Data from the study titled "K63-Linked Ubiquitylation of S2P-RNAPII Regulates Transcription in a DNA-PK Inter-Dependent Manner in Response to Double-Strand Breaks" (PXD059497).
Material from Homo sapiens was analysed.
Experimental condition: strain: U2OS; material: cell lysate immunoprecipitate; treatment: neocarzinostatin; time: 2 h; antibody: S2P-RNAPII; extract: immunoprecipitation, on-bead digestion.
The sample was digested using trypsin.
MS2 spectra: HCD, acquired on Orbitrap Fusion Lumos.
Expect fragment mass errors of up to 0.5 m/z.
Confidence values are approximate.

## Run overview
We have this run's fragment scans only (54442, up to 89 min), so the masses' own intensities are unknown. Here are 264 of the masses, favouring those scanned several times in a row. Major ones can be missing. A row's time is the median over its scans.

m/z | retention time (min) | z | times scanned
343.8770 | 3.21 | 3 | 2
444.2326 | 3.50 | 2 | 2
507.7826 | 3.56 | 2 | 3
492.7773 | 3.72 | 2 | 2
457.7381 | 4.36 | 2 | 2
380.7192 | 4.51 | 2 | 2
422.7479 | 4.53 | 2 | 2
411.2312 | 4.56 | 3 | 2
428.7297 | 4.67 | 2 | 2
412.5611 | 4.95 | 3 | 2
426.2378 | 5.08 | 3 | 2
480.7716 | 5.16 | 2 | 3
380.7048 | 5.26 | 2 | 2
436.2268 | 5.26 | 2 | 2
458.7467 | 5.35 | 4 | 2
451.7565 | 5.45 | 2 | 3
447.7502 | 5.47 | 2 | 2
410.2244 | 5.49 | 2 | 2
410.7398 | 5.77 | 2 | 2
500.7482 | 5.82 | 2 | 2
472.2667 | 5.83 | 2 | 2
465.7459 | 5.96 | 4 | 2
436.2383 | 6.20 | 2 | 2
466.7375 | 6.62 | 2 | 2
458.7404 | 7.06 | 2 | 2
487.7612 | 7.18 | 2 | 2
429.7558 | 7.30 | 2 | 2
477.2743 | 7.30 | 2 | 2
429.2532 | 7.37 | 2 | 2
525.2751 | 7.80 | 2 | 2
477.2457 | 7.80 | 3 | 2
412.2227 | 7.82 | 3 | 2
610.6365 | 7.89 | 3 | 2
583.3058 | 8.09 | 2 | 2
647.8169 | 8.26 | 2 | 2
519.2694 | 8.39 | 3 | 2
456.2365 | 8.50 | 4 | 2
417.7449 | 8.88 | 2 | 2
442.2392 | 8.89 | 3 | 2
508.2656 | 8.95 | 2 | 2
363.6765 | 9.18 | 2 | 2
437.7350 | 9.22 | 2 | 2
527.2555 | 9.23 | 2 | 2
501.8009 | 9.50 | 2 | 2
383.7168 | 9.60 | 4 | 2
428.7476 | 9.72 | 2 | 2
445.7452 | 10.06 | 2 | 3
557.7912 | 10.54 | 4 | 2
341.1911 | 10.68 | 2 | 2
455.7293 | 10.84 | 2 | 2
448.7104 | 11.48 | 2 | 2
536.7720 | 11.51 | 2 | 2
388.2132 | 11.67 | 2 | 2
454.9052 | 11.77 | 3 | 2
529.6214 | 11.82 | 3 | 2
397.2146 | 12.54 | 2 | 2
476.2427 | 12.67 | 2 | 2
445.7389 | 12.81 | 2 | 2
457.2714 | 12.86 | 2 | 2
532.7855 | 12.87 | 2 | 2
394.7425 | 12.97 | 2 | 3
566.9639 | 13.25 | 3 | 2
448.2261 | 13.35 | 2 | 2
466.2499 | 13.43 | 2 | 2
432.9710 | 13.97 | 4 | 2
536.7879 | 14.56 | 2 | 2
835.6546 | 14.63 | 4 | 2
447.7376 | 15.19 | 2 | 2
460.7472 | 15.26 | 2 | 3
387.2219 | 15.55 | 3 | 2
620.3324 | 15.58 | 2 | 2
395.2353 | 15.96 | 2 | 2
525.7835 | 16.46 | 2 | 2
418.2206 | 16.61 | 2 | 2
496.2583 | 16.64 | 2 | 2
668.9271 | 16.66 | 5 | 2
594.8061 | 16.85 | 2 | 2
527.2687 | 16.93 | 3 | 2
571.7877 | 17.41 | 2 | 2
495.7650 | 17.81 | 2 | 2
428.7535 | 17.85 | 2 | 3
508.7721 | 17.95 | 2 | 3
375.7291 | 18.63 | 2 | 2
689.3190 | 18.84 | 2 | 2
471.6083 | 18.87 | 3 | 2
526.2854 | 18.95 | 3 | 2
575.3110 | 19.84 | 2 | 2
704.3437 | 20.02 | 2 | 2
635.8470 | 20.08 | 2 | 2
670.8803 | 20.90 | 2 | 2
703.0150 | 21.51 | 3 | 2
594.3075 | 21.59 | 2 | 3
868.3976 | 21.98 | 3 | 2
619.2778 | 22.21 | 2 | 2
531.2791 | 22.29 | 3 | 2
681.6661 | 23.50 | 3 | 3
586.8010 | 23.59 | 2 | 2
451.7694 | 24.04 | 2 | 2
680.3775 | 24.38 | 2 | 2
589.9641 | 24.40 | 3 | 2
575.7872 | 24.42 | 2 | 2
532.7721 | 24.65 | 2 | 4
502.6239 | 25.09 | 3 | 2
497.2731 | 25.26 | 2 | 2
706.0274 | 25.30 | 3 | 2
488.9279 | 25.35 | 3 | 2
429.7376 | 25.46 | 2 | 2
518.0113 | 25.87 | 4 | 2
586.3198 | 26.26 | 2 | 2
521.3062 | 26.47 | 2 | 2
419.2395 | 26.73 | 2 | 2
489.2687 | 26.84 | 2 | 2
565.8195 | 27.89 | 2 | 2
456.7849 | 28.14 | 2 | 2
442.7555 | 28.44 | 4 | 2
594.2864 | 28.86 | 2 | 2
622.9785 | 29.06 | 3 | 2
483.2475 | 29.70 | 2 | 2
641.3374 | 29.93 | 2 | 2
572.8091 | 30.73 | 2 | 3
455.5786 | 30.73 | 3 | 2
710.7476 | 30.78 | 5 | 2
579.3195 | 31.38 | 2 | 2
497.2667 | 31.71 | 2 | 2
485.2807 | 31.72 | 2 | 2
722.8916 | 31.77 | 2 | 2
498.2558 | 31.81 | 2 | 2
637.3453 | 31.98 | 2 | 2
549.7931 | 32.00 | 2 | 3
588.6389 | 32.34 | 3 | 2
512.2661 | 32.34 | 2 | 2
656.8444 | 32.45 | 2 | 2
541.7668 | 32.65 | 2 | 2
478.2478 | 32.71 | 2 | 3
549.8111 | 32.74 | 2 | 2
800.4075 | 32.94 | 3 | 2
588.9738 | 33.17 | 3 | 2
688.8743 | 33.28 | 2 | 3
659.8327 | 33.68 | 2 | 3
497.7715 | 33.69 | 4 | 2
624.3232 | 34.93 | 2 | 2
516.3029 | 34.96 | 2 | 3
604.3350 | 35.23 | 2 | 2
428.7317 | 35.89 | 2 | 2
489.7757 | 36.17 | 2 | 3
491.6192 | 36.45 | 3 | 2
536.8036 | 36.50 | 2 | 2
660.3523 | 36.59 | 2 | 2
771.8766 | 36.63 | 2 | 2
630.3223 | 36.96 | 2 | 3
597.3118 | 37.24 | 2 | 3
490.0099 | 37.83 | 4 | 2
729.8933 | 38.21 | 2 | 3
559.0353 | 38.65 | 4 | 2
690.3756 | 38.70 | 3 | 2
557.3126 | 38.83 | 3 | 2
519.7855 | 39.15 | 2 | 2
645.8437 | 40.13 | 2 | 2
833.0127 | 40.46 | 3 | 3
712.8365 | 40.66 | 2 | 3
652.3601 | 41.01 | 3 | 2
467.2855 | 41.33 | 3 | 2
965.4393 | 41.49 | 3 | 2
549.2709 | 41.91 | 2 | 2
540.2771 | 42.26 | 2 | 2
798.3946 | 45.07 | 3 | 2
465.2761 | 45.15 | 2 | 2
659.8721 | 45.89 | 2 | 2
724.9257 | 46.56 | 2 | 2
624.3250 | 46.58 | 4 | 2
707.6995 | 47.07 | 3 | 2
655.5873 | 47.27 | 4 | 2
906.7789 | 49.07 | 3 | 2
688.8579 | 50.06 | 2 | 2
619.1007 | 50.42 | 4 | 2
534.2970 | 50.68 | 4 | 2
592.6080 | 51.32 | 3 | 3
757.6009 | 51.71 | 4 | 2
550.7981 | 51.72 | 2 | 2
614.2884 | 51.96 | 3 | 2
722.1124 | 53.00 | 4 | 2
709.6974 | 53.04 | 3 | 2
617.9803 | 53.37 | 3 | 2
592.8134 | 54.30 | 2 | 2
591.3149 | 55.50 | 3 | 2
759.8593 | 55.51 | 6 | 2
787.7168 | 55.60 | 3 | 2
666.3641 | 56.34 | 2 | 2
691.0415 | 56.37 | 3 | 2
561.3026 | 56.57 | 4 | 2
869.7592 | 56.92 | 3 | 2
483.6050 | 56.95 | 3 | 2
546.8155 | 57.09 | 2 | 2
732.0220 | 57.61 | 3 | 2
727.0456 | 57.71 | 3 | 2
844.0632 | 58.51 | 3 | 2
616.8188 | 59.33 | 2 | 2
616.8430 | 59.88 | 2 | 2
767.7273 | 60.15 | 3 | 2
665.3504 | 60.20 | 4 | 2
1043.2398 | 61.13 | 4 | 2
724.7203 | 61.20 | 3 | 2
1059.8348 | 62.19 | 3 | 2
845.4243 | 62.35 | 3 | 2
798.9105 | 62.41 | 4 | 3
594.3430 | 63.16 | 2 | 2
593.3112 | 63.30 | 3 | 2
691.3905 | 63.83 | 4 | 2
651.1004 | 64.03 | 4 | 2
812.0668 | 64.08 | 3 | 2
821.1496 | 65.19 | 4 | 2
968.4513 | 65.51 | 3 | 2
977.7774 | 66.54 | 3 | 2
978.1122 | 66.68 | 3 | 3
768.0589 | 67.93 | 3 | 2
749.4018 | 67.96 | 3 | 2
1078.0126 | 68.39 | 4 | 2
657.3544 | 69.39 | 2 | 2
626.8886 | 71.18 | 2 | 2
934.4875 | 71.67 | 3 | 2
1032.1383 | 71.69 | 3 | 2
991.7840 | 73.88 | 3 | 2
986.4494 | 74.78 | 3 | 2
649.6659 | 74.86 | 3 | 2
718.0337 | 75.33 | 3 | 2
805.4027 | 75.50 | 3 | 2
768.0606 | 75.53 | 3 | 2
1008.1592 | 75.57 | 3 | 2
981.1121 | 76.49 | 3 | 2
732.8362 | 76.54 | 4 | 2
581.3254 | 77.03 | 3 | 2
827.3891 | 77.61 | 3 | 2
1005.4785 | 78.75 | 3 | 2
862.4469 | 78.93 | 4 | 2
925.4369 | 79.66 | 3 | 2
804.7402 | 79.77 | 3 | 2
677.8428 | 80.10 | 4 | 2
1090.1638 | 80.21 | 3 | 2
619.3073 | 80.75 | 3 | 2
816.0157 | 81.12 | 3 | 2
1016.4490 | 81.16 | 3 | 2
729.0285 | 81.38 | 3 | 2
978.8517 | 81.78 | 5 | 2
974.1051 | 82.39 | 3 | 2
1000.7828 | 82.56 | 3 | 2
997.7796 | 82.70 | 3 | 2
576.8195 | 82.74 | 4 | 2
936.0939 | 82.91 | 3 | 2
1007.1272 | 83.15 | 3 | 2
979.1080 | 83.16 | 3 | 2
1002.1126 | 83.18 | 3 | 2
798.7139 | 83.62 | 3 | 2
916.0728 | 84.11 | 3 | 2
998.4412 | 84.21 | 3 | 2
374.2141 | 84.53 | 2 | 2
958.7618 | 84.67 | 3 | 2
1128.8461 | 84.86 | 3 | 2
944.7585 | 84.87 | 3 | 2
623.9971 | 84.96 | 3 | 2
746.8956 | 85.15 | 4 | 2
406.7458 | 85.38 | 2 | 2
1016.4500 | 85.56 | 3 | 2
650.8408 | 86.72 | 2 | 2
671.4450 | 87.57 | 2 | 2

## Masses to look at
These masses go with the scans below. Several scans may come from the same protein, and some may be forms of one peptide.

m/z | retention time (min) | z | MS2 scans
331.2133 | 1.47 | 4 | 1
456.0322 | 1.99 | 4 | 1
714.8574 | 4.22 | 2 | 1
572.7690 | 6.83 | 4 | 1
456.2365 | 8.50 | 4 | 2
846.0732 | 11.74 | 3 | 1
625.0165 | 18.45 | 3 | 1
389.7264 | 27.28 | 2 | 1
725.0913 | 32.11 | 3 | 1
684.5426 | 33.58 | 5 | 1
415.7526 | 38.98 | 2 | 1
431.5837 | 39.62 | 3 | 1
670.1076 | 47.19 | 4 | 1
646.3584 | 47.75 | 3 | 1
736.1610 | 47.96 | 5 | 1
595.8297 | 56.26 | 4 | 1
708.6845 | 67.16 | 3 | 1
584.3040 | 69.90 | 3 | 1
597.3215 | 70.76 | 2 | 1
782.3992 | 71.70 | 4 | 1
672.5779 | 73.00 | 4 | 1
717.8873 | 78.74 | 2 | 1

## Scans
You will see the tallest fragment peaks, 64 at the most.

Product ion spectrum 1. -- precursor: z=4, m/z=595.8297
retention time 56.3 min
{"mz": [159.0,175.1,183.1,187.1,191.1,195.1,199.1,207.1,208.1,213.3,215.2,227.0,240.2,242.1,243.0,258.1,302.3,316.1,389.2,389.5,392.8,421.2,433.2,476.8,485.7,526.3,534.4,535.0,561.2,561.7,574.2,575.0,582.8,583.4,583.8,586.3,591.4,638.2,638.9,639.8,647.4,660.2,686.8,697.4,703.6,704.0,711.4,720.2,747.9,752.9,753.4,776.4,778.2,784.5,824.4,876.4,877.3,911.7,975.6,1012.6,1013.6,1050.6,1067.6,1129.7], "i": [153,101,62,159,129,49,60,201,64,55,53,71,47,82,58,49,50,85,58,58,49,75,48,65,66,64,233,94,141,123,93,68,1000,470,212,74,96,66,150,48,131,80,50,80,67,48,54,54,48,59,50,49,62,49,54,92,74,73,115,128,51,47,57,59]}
What each peak is: y10(2+) 582.8, y9(2+) 534.4, b9 975.6, y1 175.1, b8 876.4, b3 316.1, y12(2+) 703.6, b2-H2O 199.1, y13(2+) 752.9, y9 1067.6, y7-NH3 824.4, y6-NH3 711.4, y9-NH3 1050.6
Best hit: DTVKFGEVVLQPPELTARPQR
Conf.: 99%
Source protein: Coiled-coil domain-containing protein 137 (CCDC137, Q6PK04)

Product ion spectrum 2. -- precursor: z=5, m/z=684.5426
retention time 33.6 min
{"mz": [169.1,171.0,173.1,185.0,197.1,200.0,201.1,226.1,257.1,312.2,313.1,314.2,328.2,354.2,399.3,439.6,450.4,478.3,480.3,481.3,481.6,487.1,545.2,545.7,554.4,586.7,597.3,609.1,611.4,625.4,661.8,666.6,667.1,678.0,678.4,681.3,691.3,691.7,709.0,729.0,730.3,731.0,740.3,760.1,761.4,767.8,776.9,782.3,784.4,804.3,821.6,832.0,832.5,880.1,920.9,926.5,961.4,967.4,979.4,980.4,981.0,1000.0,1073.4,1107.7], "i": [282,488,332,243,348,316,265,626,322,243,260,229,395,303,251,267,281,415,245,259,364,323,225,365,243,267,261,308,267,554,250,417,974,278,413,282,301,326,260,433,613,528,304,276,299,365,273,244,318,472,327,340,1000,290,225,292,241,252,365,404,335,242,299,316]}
What each peak is: b12(2+) 667.1, b6 625.4, b13(2+) 731.0, b2 171.0, b20(3+) 729.0, b5 478.3, b18(2+) or y18(2+) 980.4, b9 979.4, b10 1107.7, a3 200.0, y5 609.1, y6 740.3, y16(2+) 880.1, precursor-H2O(5+) 681.3, a6 597.3, b6(2+) or a4 313.1, y12(2+) 661.8, y4 480.3, b10(2+) or b15(3+) 554.4, b9-H2O 961.4
Best hit: LGGLHFPKEQPQQTVIADHSLSASHMETTMK
Conf.: 99%
Source protein: THO complex subunit 5 (THOC5, Q13769)

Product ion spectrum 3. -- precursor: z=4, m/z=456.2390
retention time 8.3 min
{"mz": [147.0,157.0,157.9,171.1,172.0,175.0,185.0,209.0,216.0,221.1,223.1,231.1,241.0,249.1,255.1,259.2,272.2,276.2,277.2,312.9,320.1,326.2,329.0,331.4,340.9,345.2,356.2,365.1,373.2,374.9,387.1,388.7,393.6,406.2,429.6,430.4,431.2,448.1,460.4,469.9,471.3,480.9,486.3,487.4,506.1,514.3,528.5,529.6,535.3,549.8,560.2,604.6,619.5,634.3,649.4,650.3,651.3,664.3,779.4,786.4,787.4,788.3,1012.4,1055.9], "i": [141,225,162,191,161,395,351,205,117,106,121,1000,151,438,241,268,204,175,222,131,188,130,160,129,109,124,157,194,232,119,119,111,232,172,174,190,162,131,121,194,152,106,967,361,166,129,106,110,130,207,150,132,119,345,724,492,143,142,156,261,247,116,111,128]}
What each peak is: y4 486.3, y5 649.4, y1 175.0, y4 isotope 487.4, b2-NH3 185.0, y6 786.4, y3 373.2, y9(2+) 549.8, y2 272.2, y3-NH3 356.2, y8(2+) 514.3
Best hit: NSQEQHALKHYLTPR
Conf.: 99%
Source protein: Ubiquitin carboxyl-terminal hydrolase 16 (USP16, Q9Y5T5)

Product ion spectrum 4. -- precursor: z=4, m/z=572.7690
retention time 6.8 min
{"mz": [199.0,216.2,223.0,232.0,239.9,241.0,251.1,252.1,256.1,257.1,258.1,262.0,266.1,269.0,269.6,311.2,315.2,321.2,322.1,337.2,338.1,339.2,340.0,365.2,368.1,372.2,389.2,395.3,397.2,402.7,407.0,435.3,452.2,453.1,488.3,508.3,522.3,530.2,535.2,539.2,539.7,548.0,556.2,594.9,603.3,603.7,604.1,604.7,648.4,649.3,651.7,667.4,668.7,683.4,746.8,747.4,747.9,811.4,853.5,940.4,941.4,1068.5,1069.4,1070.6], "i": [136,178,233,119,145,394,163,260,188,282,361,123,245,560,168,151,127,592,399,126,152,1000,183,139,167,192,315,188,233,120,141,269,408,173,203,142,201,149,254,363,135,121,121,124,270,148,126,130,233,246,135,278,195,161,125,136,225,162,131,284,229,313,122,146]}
What each peak is: b3 339.2, b3-H2O 321.2, b4 452.2, b5 539.2, y3 389.2, y8 1068.5, y7 940.4, b6 667.4, y9(2+) 603.3, b4-NH3 435.3, b6-H2O 649.3, y5 648.4, y4 488.3, b5-NH3 522.3, y3-NH3 372.2, y6 811.4, a3 311.2, b8 853.5, y8 isotope 1069.4
Best hit: SNHISQEGVMHKEYC[Carbamidomethyl]VNQK
Conf.: 99%
Source protein: Ubiquitin carboxyl-terminal hydrolase 16 (USP16, Q9Y5T5)

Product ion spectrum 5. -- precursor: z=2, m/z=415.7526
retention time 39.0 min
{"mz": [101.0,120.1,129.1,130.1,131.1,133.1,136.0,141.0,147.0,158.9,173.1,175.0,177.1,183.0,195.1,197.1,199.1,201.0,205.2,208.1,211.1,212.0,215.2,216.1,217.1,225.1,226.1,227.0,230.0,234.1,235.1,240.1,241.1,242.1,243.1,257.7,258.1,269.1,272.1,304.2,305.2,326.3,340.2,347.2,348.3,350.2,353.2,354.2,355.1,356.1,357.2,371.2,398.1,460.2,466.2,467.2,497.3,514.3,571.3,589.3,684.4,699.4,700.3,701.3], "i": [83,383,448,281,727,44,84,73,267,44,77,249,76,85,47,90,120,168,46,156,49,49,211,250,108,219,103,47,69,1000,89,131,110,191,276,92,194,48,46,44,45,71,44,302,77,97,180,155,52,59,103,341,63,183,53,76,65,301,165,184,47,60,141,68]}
What each peak is: y1-H2O 129.1, b3 371.2, y3 347.2, b2 243.1, y1 147.0, b2-H2O 225.1, a2 215.2, y2-H2O 242.1, y4 460.2, b3-H2O 353.2, b5 571.3, b4-NH3 467.2, b4-H2O 466.2
Best hit: ELQISLK
Conf.: 95%
Source protein: Large ribosomal subunit protein uL1 (RPL10A, P62906) (or a close relative)

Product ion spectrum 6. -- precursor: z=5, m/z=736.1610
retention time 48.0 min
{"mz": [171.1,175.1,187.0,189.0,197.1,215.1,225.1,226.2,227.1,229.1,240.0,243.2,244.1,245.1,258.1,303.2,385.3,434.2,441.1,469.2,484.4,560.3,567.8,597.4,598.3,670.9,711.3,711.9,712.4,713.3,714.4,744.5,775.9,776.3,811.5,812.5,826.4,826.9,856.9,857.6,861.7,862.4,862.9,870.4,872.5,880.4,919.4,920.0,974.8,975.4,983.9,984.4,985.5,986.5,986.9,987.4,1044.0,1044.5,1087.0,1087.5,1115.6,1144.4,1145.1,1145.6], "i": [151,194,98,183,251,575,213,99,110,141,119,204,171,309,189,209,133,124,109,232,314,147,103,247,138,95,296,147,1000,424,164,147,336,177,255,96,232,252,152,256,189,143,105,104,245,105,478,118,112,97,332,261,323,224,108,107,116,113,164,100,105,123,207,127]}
What each peak is: b6 712.4, b6 isotope 713.3, y8 or b9 985.5, b4 484.4, b7 811.5, b5 597.4, y7 872.5, y2 303.2, y19(2+) 1145.1, y1 175.1, y18(2+) 1087.0, y14(2+) 856.9, y6 744.5, y4 560.3, b3 385.3, a11 1145.6, y17(2+) 1044.0, b7 isotope 812.5, y11(2+) 670.9
Best hit: RDIVLDVSSTSSEDSDEENEELNKLQALQEKR
Conf.: 99%
Source protein: Protein SREK1IP1 (SREK1IP1, Q8N9Q2)

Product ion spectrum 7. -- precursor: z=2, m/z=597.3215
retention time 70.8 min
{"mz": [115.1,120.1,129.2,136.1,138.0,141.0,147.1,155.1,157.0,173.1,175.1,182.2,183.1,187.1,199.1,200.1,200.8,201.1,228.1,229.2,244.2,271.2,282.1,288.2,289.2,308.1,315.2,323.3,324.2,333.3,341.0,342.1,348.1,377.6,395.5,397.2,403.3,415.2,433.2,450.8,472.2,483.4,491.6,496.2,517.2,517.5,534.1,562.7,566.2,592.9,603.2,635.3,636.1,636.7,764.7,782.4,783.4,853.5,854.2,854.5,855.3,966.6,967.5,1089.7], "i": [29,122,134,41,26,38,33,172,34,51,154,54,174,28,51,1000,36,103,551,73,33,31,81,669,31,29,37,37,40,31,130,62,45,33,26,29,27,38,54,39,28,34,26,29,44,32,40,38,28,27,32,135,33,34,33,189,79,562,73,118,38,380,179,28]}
What each peak is: a2 200.1, y2 288.2, y7 853.5, b2 228.1, y8 966.6, y6 782.4, y8 isotope 967.5, y1 175.1, y5 635.3, b3 341.0, Imm-F 120.1, y6 isotope 783.4, y4-NH3 517.2, y4 534.1, b3-NH3 324.2, b3-H2O 323.3, y1-H2O 157.0, y5 isotope 636.1, y2-NH3 271.2, y3 403.3
Best hit: NLIAFTMDLR
Conf.: 99%
Source protein: Mediator of RNA polymerase II transcription subunit 16 (MED16, Q9Y2X0)

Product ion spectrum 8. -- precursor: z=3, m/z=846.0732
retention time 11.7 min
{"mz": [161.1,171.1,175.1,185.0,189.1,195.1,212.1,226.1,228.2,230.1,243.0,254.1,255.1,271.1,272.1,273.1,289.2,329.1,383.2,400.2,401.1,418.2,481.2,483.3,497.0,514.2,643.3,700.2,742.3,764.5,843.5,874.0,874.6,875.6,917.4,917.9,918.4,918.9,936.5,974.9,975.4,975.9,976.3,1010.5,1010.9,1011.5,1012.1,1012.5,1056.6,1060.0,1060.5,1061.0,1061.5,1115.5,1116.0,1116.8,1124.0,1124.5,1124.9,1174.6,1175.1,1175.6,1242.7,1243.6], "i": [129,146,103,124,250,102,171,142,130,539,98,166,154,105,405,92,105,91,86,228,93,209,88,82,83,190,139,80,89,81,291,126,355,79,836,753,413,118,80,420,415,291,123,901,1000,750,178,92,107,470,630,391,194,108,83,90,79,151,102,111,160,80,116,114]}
What each peak is: y18(2+) 1010.9, y16(2+) 917.4, y19(2+) 1060.0, y17(2+) 974.9, y2 272.1, y7 843.5, b2 189.1, y3 400.2, b4 418.2, y4 514.2, b2-H2O 171.1, y5 643.3, a2 161.1, y15(2+) 874.0, y11 1242.7, y11 isotope 1243.6, y21(2+) 1174.6, y9 1056.6, y1 175.1, y6 742.3, y3-NH3 383.2, y12(2+) 700.2
Best hit: STTQVADSGYQRGENVTVENQPR
Conf.: 99%
Source protein: Exocyst complex component 4 (EXOC4, Q96A65)

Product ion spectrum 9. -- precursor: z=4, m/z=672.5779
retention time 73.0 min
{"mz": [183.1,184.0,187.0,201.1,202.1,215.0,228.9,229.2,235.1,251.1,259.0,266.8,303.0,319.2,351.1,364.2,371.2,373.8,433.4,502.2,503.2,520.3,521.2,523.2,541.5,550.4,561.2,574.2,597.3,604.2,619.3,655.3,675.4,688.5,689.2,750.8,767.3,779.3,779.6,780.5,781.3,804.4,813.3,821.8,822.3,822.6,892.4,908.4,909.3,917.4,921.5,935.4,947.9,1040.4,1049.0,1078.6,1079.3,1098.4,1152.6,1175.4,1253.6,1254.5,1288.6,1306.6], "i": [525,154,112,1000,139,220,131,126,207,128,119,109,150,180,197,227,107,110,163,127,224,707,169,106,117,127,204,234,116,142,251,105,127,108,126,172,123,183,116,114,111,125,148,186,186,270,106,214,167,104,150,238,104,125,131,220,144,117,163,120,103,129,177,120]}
What each peak is: a2 201.1, y5 520.3, y6 619.3, b8 935.4, b5-H2O 574.2, y8 908.4, y7 779.3, y3 319.2, b11-H2O 1288.6, y5 isotope 521.2, y10 1152.6, y4 433.4, y18(2+) 1049.0, b2 229.2, b11 1306.6, b10(2+) 597.3, b8-H2O 917.4, y11 1253.6
Best hit: EVPEHITEEELKTLMEC[Carbamidomethyl]VSNTAK
Conf.: 99%
Source protein: tRNA methyltransferase 10 homolog C (TRMT10C, Q7L0Y3)

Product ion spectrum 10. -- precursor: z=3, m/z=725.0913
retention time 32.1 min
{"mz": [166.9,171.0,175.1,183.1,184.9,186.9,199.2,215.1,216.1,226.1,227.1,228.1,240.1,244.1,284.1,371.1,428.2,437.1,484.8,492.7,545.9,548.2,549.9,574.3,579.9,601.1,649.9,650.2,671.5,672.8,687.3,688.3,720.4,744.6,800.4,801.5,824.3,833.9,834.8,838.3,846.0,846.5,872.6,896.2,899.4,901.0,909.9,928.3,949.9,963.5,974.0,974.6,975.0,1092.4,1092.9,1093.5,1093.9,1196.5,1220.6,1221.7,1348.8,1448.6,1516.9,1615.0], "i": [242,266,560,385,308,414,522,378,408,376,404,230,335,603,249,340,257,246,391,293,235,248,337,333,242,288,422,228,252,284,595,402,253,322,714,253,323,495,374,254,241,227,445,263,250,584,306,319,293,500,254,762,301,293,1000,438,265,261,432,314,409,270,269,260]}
What each peak is: y7 800.4, y6 or b11(2+) 687.3, y1 175.1, a2 199.2, y8 963.5, y10 1220.6, y16(3+) 649.9, y11 1348.8, b2 227.1, y10 isotope 1221.7, y15(2+) 909.9, y9 1092.4, y16(2+) 974.0, y7 isotope 801.5
Best hit: ILKEIEVKKEYLSSLQPR
Conf.: 99%
Source protein: THO complex subunit 5 (THOC5, Q13769)

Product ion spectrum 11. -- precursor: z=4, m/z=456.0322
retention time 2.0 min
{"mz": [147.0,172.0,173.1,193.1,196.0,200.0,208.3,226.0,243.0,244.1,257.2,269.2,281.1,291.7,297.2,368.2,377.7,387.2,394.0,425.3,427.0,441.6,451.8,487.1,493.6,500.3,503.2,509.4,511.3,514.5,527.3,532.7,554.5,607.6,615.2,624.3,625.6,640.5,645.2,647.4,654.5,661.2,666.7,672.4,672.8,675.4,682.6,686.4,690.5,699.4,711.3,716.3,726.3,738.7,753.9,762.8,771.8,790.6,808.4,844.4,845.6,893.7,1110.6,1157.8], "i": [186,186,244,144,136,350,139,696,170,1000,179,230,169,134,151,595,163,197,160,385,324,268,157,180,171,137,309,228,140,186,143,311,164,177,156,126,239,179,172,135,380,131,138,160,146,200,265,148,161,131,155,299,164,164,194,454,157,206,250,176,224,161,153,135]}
What each peak is: y2 244.1, b2 226.0, y16(2+) 762.8, b9(2+) or b5 425.3, y13-H2O(2+) 654.5, y17(3+) 532.7, y8 716.3, y3(2+) 173.1, a3 269.2, y1 147.0, y5 487.1, y9 844.4, y7 645.2, precursor-H2O(4+) 451.8, b3 297.2, b7 624.3
Best hit: KPAGAAKKPKKATGAATPK
Conf.: 99%
Source protein: Histone H1.4 (H1-4, P10412)

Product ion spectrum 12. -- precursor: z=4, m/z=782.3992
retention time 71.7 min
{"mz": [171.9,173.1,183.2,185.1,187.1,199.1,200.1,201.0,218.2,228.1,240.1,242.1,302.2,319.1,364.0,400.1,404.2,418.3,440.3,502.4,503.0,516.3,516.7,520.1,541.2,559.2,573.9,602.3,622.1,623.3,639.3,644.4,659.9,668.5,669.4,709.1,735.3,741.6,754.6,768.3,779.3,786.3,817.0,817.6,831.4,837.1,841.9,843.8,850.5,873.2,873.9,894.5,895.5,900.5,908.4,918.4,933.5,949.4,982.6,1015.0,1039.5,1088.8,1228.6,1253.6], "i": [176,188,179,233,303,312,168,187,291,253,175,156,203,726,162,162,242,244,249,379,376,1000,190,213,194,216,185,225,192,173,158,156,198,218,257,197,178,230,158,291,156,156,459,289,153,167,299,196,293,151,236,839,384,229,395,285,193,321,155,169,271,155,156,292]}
Compared with scan 9, this peptide measures about 439.29 Da heavier. Recurring here: that scan's y3, y7, y8 and y11. Shifted by that mass, divided by the ion's charge: that scan's b2 to 668.5 (b6 here), b10(2+) to 817.0 (b14(2+) here).
What each peak is: b9(2+) 516.3, b8 894.5, y3 319.1, b14(2+) 817.0, y8 908.4, b8 isotope 895.5, a2 199.1, y11 1253.6, y2 218.2, y9 1039.5, b4 440.3, y6-NH3 602.3, b6 668.5, y7 779.3
Best hit: LLGREVPEHITEEELKTLMEC[Carbamidomethyl]VSNTAK
Conf.: 99%
Source protein: tRNA methyltransferase 10 homolog C (TRMT10C, Q7L0Y3)

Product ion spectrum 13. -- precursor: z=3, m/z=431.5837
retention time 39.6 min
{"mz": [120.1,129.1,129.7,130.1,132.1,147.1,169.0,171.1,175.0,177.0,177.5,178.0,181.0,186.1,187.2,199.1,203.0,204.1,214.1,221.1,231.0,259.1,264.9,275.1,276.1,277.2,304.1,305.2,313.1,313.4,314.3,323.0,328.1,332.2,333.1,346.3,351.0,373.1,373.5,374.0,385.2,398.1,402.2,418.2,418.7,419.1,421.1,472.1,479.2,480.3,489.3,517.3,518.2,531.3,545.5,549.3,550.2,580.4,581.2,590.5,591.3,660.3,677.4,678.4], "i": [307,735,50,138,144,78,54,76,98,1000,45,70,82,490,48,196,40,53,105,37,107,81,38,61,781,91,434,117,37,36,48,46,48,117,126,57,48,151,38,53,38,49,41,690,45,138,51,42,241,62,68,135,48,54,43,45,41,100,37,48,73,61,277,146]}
What each peak is: nothing assigned
Best hit: unassigned

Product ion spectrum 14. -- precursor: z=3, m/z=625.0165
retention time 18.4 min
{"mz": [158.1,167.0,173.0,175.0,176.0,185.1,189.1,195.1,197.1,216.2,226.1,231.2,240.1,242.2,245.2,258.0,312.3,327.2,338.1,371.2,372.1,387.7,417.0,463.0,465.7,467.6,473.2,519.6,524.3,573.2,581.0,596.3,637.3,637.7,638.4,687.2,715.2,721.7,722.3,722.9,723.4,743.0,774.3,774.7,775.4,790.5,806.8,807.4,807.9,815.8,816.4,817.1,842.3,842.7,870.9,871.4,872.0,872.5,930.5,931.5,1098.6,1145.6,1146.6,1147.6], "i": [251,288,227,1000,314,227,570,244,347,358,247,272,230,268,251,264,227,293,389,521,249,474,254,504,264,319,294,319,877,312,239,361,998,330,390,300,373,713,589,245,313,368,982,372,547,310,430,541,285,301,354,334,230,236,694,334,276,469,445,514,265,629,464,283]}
What each peak is: y1 175.0, y5 637.3, y6 774.3, y4 524.3, y10 1145.6, y6(2+) 387.7, y15(2+) 872.5, y10 isotope 1146.6, y8 930.5, y2 338.1, b5-H2O 596.3, y10(2+) 573.2, y14(2+) 815.8, y12(2+) 687.2, b2 242.2, b10 1098.6, y8(2+) 465.7, y1-NH3 158.1
Best hit: KLKEDISQGVHISVYR at M+1
Conf.: 99%
Source protein: U4/U6 small nuclear ribonucleoprotein Prp3 (PRPF3, O43395)

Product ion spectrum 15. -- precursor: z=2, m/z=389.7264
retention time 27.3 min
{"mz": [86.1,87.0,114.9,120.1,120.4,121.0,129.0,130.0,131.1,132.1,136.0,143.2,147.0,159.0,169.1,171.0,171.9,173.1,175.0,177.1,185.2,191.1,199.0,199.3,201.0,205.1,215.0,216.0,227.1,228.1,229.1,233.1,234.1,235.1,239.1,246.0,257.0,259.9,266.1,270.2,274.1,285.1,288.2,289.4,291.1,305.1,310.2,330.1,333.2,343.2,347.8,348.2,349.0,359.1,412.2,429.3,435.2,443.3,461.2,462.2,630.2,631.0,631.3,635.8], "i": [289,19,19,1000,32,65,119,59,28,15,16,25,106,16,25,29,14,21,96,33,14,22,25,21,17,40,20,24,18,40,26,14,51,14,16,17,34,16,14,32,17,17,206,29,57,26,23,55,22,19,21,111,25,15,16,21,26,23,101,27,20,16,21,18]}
What each peak is: Imm-L/I 86.1, y1-H2O 129.0, y4 348.2, y1 147.0, y5 461.2, y4(2+) 175.0, y3 291.1, y4-H2O 330.1, y2 234.1, b2 205.1, a2 177.1, y5 isotope 462.2, y5-H2O 443.3, y7 631.3
Best hit: FGLLGGSK
Conf.: 95%
Source protein: 1-acyl-sn-glycerol-3-phosphate acyltransferase delta (AGPAT4, Q9NRZ5)

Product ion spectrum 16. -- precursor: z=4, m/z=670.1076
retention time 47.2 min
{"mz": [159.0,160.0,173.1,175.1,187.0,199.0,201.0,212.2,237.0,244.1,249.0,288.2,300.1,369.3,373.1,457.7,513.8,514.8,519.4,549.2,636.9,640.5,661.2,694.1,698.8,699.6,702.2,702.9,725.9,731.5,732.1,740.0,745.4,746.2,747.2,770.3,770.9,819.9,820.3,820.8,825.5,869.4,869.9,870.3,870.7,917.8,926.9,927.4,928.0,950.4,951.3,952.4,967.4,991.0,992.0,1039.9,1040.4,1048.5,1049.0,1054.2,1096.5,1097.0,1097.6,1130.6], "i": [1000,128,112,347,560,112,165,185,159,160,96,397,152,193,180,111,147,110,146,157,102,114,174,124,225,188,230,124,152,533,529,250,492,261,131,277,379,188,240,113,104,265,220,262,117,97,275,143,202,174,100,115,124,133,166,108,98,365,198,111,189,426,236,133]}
What each peak is: a2 159.0, b2 187.0, y18(3+) 731.5, y18(2+) 1097.0, y2 288.2, y17(2+) 1048.5, y1 175.1, y12(2+) 770.3, y15(2+) 926.9, y14(2+) 869.4, y13(2+) 820.3, y11(2+) 702.2, b4-H2O 369.3, y16(3+) 661.2, b3 300.1, y16(2+) 991.0, y7(2+) 457.7, b8 825.5
Best hit: SVLSVPNKDVVHMQNDVERLEIR
Conf.: 99%
Source protein: Lysine-specific demethylase PHF2 (PHF2, O75151)

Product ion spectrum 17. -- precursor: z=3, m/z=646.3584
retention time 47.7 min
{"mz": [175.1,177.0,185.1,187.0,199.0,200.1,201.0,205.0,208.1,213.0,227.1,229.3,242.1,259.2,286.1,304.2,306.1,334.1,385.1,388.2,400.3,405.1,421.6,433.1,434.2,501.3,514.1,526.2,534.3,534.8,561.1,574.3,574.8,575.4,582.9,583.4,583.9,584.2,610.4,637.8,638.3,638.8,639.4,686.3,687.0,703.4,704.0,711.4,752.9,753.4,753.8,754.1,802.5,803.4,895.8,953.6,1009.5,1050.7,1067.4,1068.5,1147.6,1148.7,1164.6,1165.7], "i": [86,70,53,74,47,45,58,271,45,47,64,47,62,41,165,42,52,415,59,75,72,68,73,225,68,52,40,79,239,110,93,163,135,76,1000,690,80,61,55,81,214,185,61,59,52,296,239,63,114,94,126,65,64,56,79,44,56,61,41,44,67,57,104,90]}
Relative to scan 1, this peptide measures about 443.24 Da lighter. The peaks in common include that scan's y1, y9(2+), y10(2+), y12(2+) and y13(2+). Shifted by that mass: that scan's b8 to 433.1 (b4 here).
What each peak is: y10(2+) 582.9, b3 334.1, y12(2+) 703.4, b2 205.0, y9(2+) 534.3, b4 433.1, y2-NH3 286.1, y13(2+) 752.9, y10 1164.6, y10 isotope 1165.7, y1 175.1, y11-H2O(2+) 637.8, b2-H2O 187.0, y3 400.3, a2 177.0, b4 isotope 434.2, y14(2+) 802.5, y6-NH3 711.4, a3 306.1, b5-H2O 514.1
Best hit: FGEVVLQPPELTARPQR
Conf.: 99%
Source protein: Coiled-coil domain-containing protein 137 (CCDC137, Q6PK04)

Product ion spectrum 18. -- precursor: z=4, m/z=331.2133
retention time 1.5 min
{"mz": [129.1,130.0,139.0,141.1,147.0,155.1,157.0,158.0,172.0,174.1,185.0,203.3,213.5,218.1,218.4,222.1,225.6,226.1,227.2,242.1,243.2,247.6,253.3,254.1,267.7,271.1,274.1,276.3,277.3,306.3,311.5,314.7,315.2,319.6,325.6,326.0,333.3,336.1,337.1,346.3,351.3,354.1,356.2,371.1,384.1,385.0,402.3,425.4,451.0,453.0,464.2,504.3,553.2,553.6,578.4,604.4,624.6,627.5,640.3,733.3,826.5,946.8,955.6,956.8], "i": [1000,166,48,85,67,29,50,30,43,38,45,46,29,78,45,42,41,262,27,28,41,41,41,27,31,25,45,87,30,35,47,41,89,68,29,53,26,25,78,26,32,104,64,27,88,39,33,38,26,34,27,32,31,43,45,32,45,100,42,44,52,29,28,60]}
What each peak is: y1-H2O 129.1, y6 627.5, y3 315.2, y4-H2O 384.1, y8(3+) 276.3, y2 218.1, y1 147.0, y8 826.5, a3 243.2, y4 402.3, b3 271.1
Best hit: AAKPKKAPKSPAK
Conf.: 99%
Source protein: Histone H1.4 (H1-4, P10412)

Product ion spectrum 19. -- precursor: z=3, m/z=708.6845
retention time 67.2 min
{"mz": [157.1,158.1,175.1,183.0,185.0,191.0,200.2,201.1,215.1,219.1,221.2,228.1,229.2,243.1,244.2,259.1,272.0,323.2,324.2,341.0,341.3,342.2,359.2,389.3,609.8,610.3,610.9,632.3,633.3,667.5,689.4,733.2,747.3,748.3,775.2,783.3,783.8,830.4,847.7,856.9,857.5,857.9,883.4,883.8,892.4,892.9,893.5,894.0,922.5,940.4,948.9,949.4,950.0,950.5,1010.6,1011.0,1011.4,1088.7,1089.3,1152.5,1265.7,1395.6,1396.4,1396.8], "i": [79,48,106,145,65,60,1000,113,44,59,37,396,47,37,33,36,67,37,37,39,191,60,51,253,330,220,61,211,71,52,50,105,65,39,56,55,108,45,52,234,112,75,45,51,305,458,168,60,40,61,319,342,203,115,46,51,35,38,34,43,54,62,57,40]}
Compared with scan 7, the neutral mass is about 930.40 Da heavier. The peaks in common include that scan's b2, b3 and y1.
What each peak is: a2 200.2, b2 228.1, y8 949.4, y10(2+) 609.8, y16(2+) 948.9, y15(2+) 892.4, y3 389.3, y14(2+) 856.9, y5 632.3, b3 341.3, y13(2+) 783.8, y1 175.1, y12(2+) 733.2, y1-H2O 157.1, y5 isotope 633.3, y6 747.3, y11(2+) 667.5, b12(2+) 689.4, y15-H2O(2+) 883.4, y6 isotope 748.3, b3-H2O 323.2, y2-NH3 259.1
Best hit: NLIAFTMDLRSDDQDLTR
Conf.: 99%
Source protein: Mediator of RNA polymerase II transcription subunit 16 (MED16, Q9Y2X0)

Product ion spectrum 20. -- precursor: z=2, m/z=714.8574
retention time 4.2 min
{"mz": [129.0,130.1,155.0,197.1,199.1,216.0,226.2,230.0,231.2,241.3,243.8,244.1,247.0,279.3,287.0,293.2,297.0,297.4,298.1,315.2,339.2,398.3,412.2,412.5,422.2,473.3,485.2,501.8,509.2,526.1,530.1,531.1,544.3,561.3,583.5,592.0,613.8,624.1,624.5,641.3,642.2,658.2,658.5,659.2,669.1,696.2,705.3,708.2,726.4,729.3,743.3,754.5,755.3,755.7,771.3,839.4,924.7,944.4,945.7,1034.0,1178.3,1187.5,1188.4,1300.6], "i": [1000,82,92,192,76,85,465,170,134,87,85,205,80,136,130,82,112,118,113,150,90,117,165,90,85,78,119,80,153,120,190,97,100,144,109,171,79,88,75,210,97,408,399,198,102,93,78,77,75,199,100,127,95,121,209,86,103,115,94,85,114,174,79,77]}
What each peak is: nothing assigned
Best hit: no peptide assigned

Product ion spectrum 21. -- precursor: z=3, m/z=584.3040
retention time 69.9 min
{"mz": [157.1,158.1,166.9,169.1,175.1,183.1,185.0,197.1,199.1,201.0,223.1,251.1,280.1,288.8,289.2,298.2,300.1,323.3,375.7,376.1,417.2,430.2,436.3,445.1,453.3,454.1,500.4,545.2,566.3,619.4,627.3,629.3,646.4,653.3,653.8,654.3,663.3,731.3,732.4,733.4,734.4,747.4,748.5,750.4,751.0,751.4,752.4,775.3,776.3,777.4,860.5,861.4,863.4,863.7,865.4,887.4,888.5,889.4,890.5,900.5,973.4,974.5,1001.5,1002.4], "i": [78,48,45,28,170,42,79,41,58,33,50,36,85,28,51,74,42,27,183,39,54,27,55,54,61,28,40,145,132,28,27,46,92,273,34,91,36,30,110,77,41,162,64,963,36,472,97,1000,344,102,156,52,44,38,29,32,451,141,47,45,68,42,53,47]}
What each peak is: b6 775.3, y6 750.4, b7 888.5, b6 isotope 776.3, y5 653.3, y6(2+) 375.7, y1 175.1, a6 747.4, a7 860.5, b4 545.2, b7 isotope 889.4, y4 566.3, y6-H2O 732.4, b5 646.4, y1-H2O 157.1, y3 453.3, b8 1001.5, b5-NH3 629.3, y7 863.4, b2-NH3 300.1, b3 430.2
Best hit: C[Carbamidomethyl]RIDTEILPSLFMR
Conf.: 99%
Source protein: Mediator of RNA polymerase II transcription subunit 16 (MED16, Q9Y2X0)

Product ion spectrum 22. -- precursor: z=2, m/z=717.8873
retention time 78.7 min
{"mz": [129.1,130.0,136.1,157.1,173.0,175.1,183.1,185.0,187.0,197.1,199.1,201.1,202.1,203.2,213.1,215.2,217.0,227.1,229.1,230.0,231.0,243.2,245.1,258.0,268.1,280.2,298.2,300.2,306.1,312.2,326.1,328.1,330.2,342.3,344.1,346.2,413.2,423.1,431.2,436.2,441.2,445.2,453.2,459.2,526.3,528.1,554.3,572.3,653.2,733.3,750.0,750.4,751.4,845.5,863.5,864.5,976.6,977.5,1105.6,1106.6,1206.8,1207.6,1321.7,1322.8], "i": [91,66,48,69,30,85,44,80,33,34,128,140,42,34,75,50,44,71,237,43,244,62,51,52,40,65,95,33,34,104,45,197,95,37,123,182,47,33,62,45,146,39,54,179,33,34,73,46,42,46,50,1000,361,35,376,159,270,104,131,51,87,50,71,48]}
Compared with scan 21, this peptide measures about 316.13 Da lighter. The peaks in common include that scan's y1, y3, y5, y6 and y7. Shifted by that mass: that scan's b4 to 229.1 (b2 here), b5 to 330.2 (b3 here), b6 to 459.2 (b4 here), b7 to 572.3 (b5 here).
What each peak is: y6 750.4, y7 863.5, y6 isotope 751.4, y8 976.6, b2 229.1, b4 459.2, y7 isotope 864.5, b4-H2O 441.2, a2 201.1, y9 1105.6, b3-H2O 312.2, y8 isotope 977.5, b3 330.2, y10 1206.8, y1 175.1, b5-H2O 554.3, y11 1321.7, y1-H2O 157.1, a4 431.2, y3 453.2, y9 isotope 1106.6, y10 isotope 1207.6, y11 isotope 1322.8, b5 572.3, y6-NH3 733.3, y3-NH3 436.2, y5 653.2, y7-H2O 845.5, y2 306.1
Best hit: IDTEILPSLFMR
Conf.: 99%
Source protein: Mediator of RNA polymerase II transcription subunit 16 (MED16, Q9Y2X0)

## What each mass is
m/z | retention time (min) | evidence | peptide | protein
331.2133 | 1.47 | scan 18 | AAKPKKAPKSPAK | H1-4
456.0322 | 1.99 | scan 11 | KPAGAAKKPKKATGAATPK | H1-4
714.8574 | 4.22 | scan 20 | not assigned | -
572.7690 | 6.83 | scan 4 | SNHISQEGVMHKEYC[Carbamidomethyl]VNQK | USP16
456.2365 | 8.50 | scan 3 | NSQEQHALKHYLTPR | USP16
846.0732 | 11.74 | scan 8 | STTQVADSGYQRGENVTVENQPR | EXOC4
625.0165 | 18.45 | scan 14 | KLKEDISQGVHISVYR at M+1 | PRPF3
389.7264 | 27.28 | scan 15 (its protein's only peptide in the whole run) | FGLLGGSK | AGPAT4 (rests on one peptide)
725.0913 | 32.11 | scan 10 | ILKEIEVKKEYLSSLQPR | THOC5
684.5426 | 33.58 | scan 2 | LGGLHFPKEQPQQTVIADHSLSASHMETTMK | THOC5
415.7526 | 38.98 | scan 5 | ELQISLK | RPL10A (or a close relative)
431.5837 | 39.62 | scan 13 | not assigned | -
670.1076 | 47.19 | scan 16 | SVLSVPNKDVVHMQNDVERLEIR | PHF2
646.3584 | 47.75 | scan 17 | FGEVVLQPPELTARPQR | CCDC137
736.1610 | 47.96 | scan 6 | RDIVLDVSSTSSEDSDEENEELNKLQALQEKR | SREK1IP1
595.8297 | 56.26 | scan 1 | DTVKFGEVVLQPPELTARPQR | CCDC137
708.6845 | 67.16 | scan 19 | NLIAFTMDLRSDDQDLTR | MED16
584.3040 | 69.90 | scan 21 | C[Carbamidomethyl]RIDTEILPSLFMR | MED16
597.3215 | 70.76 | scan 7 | NLIAFTMDLR | MED16
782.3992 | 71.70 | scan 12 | LLGREVPEHITEEELKTLMEC[Carbamidomethyl]VSNTAK | TRMT10C
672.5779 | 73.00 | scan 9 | EVPEHITEEELKTLMEC[Carbamidomethyl]VSNTAK | TRMT10C
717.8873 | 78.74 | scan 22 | IDTEILPSLFMR | MED16

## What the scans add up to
- Scans 1 and 17: 2 peptides of Coiled-coil domain-containing protein 137 (CCDC137, Q6PK04). These scans cover residues 194-214 of its 289 residues.
- Scans 2 and 10: 2 peptides of THO complex subunit 5 (THOC5, Q13769). These scans cover residues 215-232 and 447-477 of its 683 residues.
- Scans 3 and 4: 2 peptides of Ubiquitin carboxyl-terminal hydrolase 16 (USP16, Q9Y5T5). These scans cover residues 85-99 and 495-513 of its 823 residues.
- Scans 7, 19, 21 and 22: 4 peptides of Mediator of RNA polymerase II transcription subunit 16 (MED16, Q9Y2X0). These scans cover residues 43-60 and 253-266 of its 877 residues.
- Scans 9 and 12: 2 peptides of tRNA methyltransferase 10 homolog C (TRMT10C, Q7L0Y3). These scans cover residues 103-129 of its 403 residues.
- Scans 11 and 18: 2 peptides of Histone H1.4 (H1-4, P10412). These scans cover residues 130-148 and 178-190 of its 219 residues.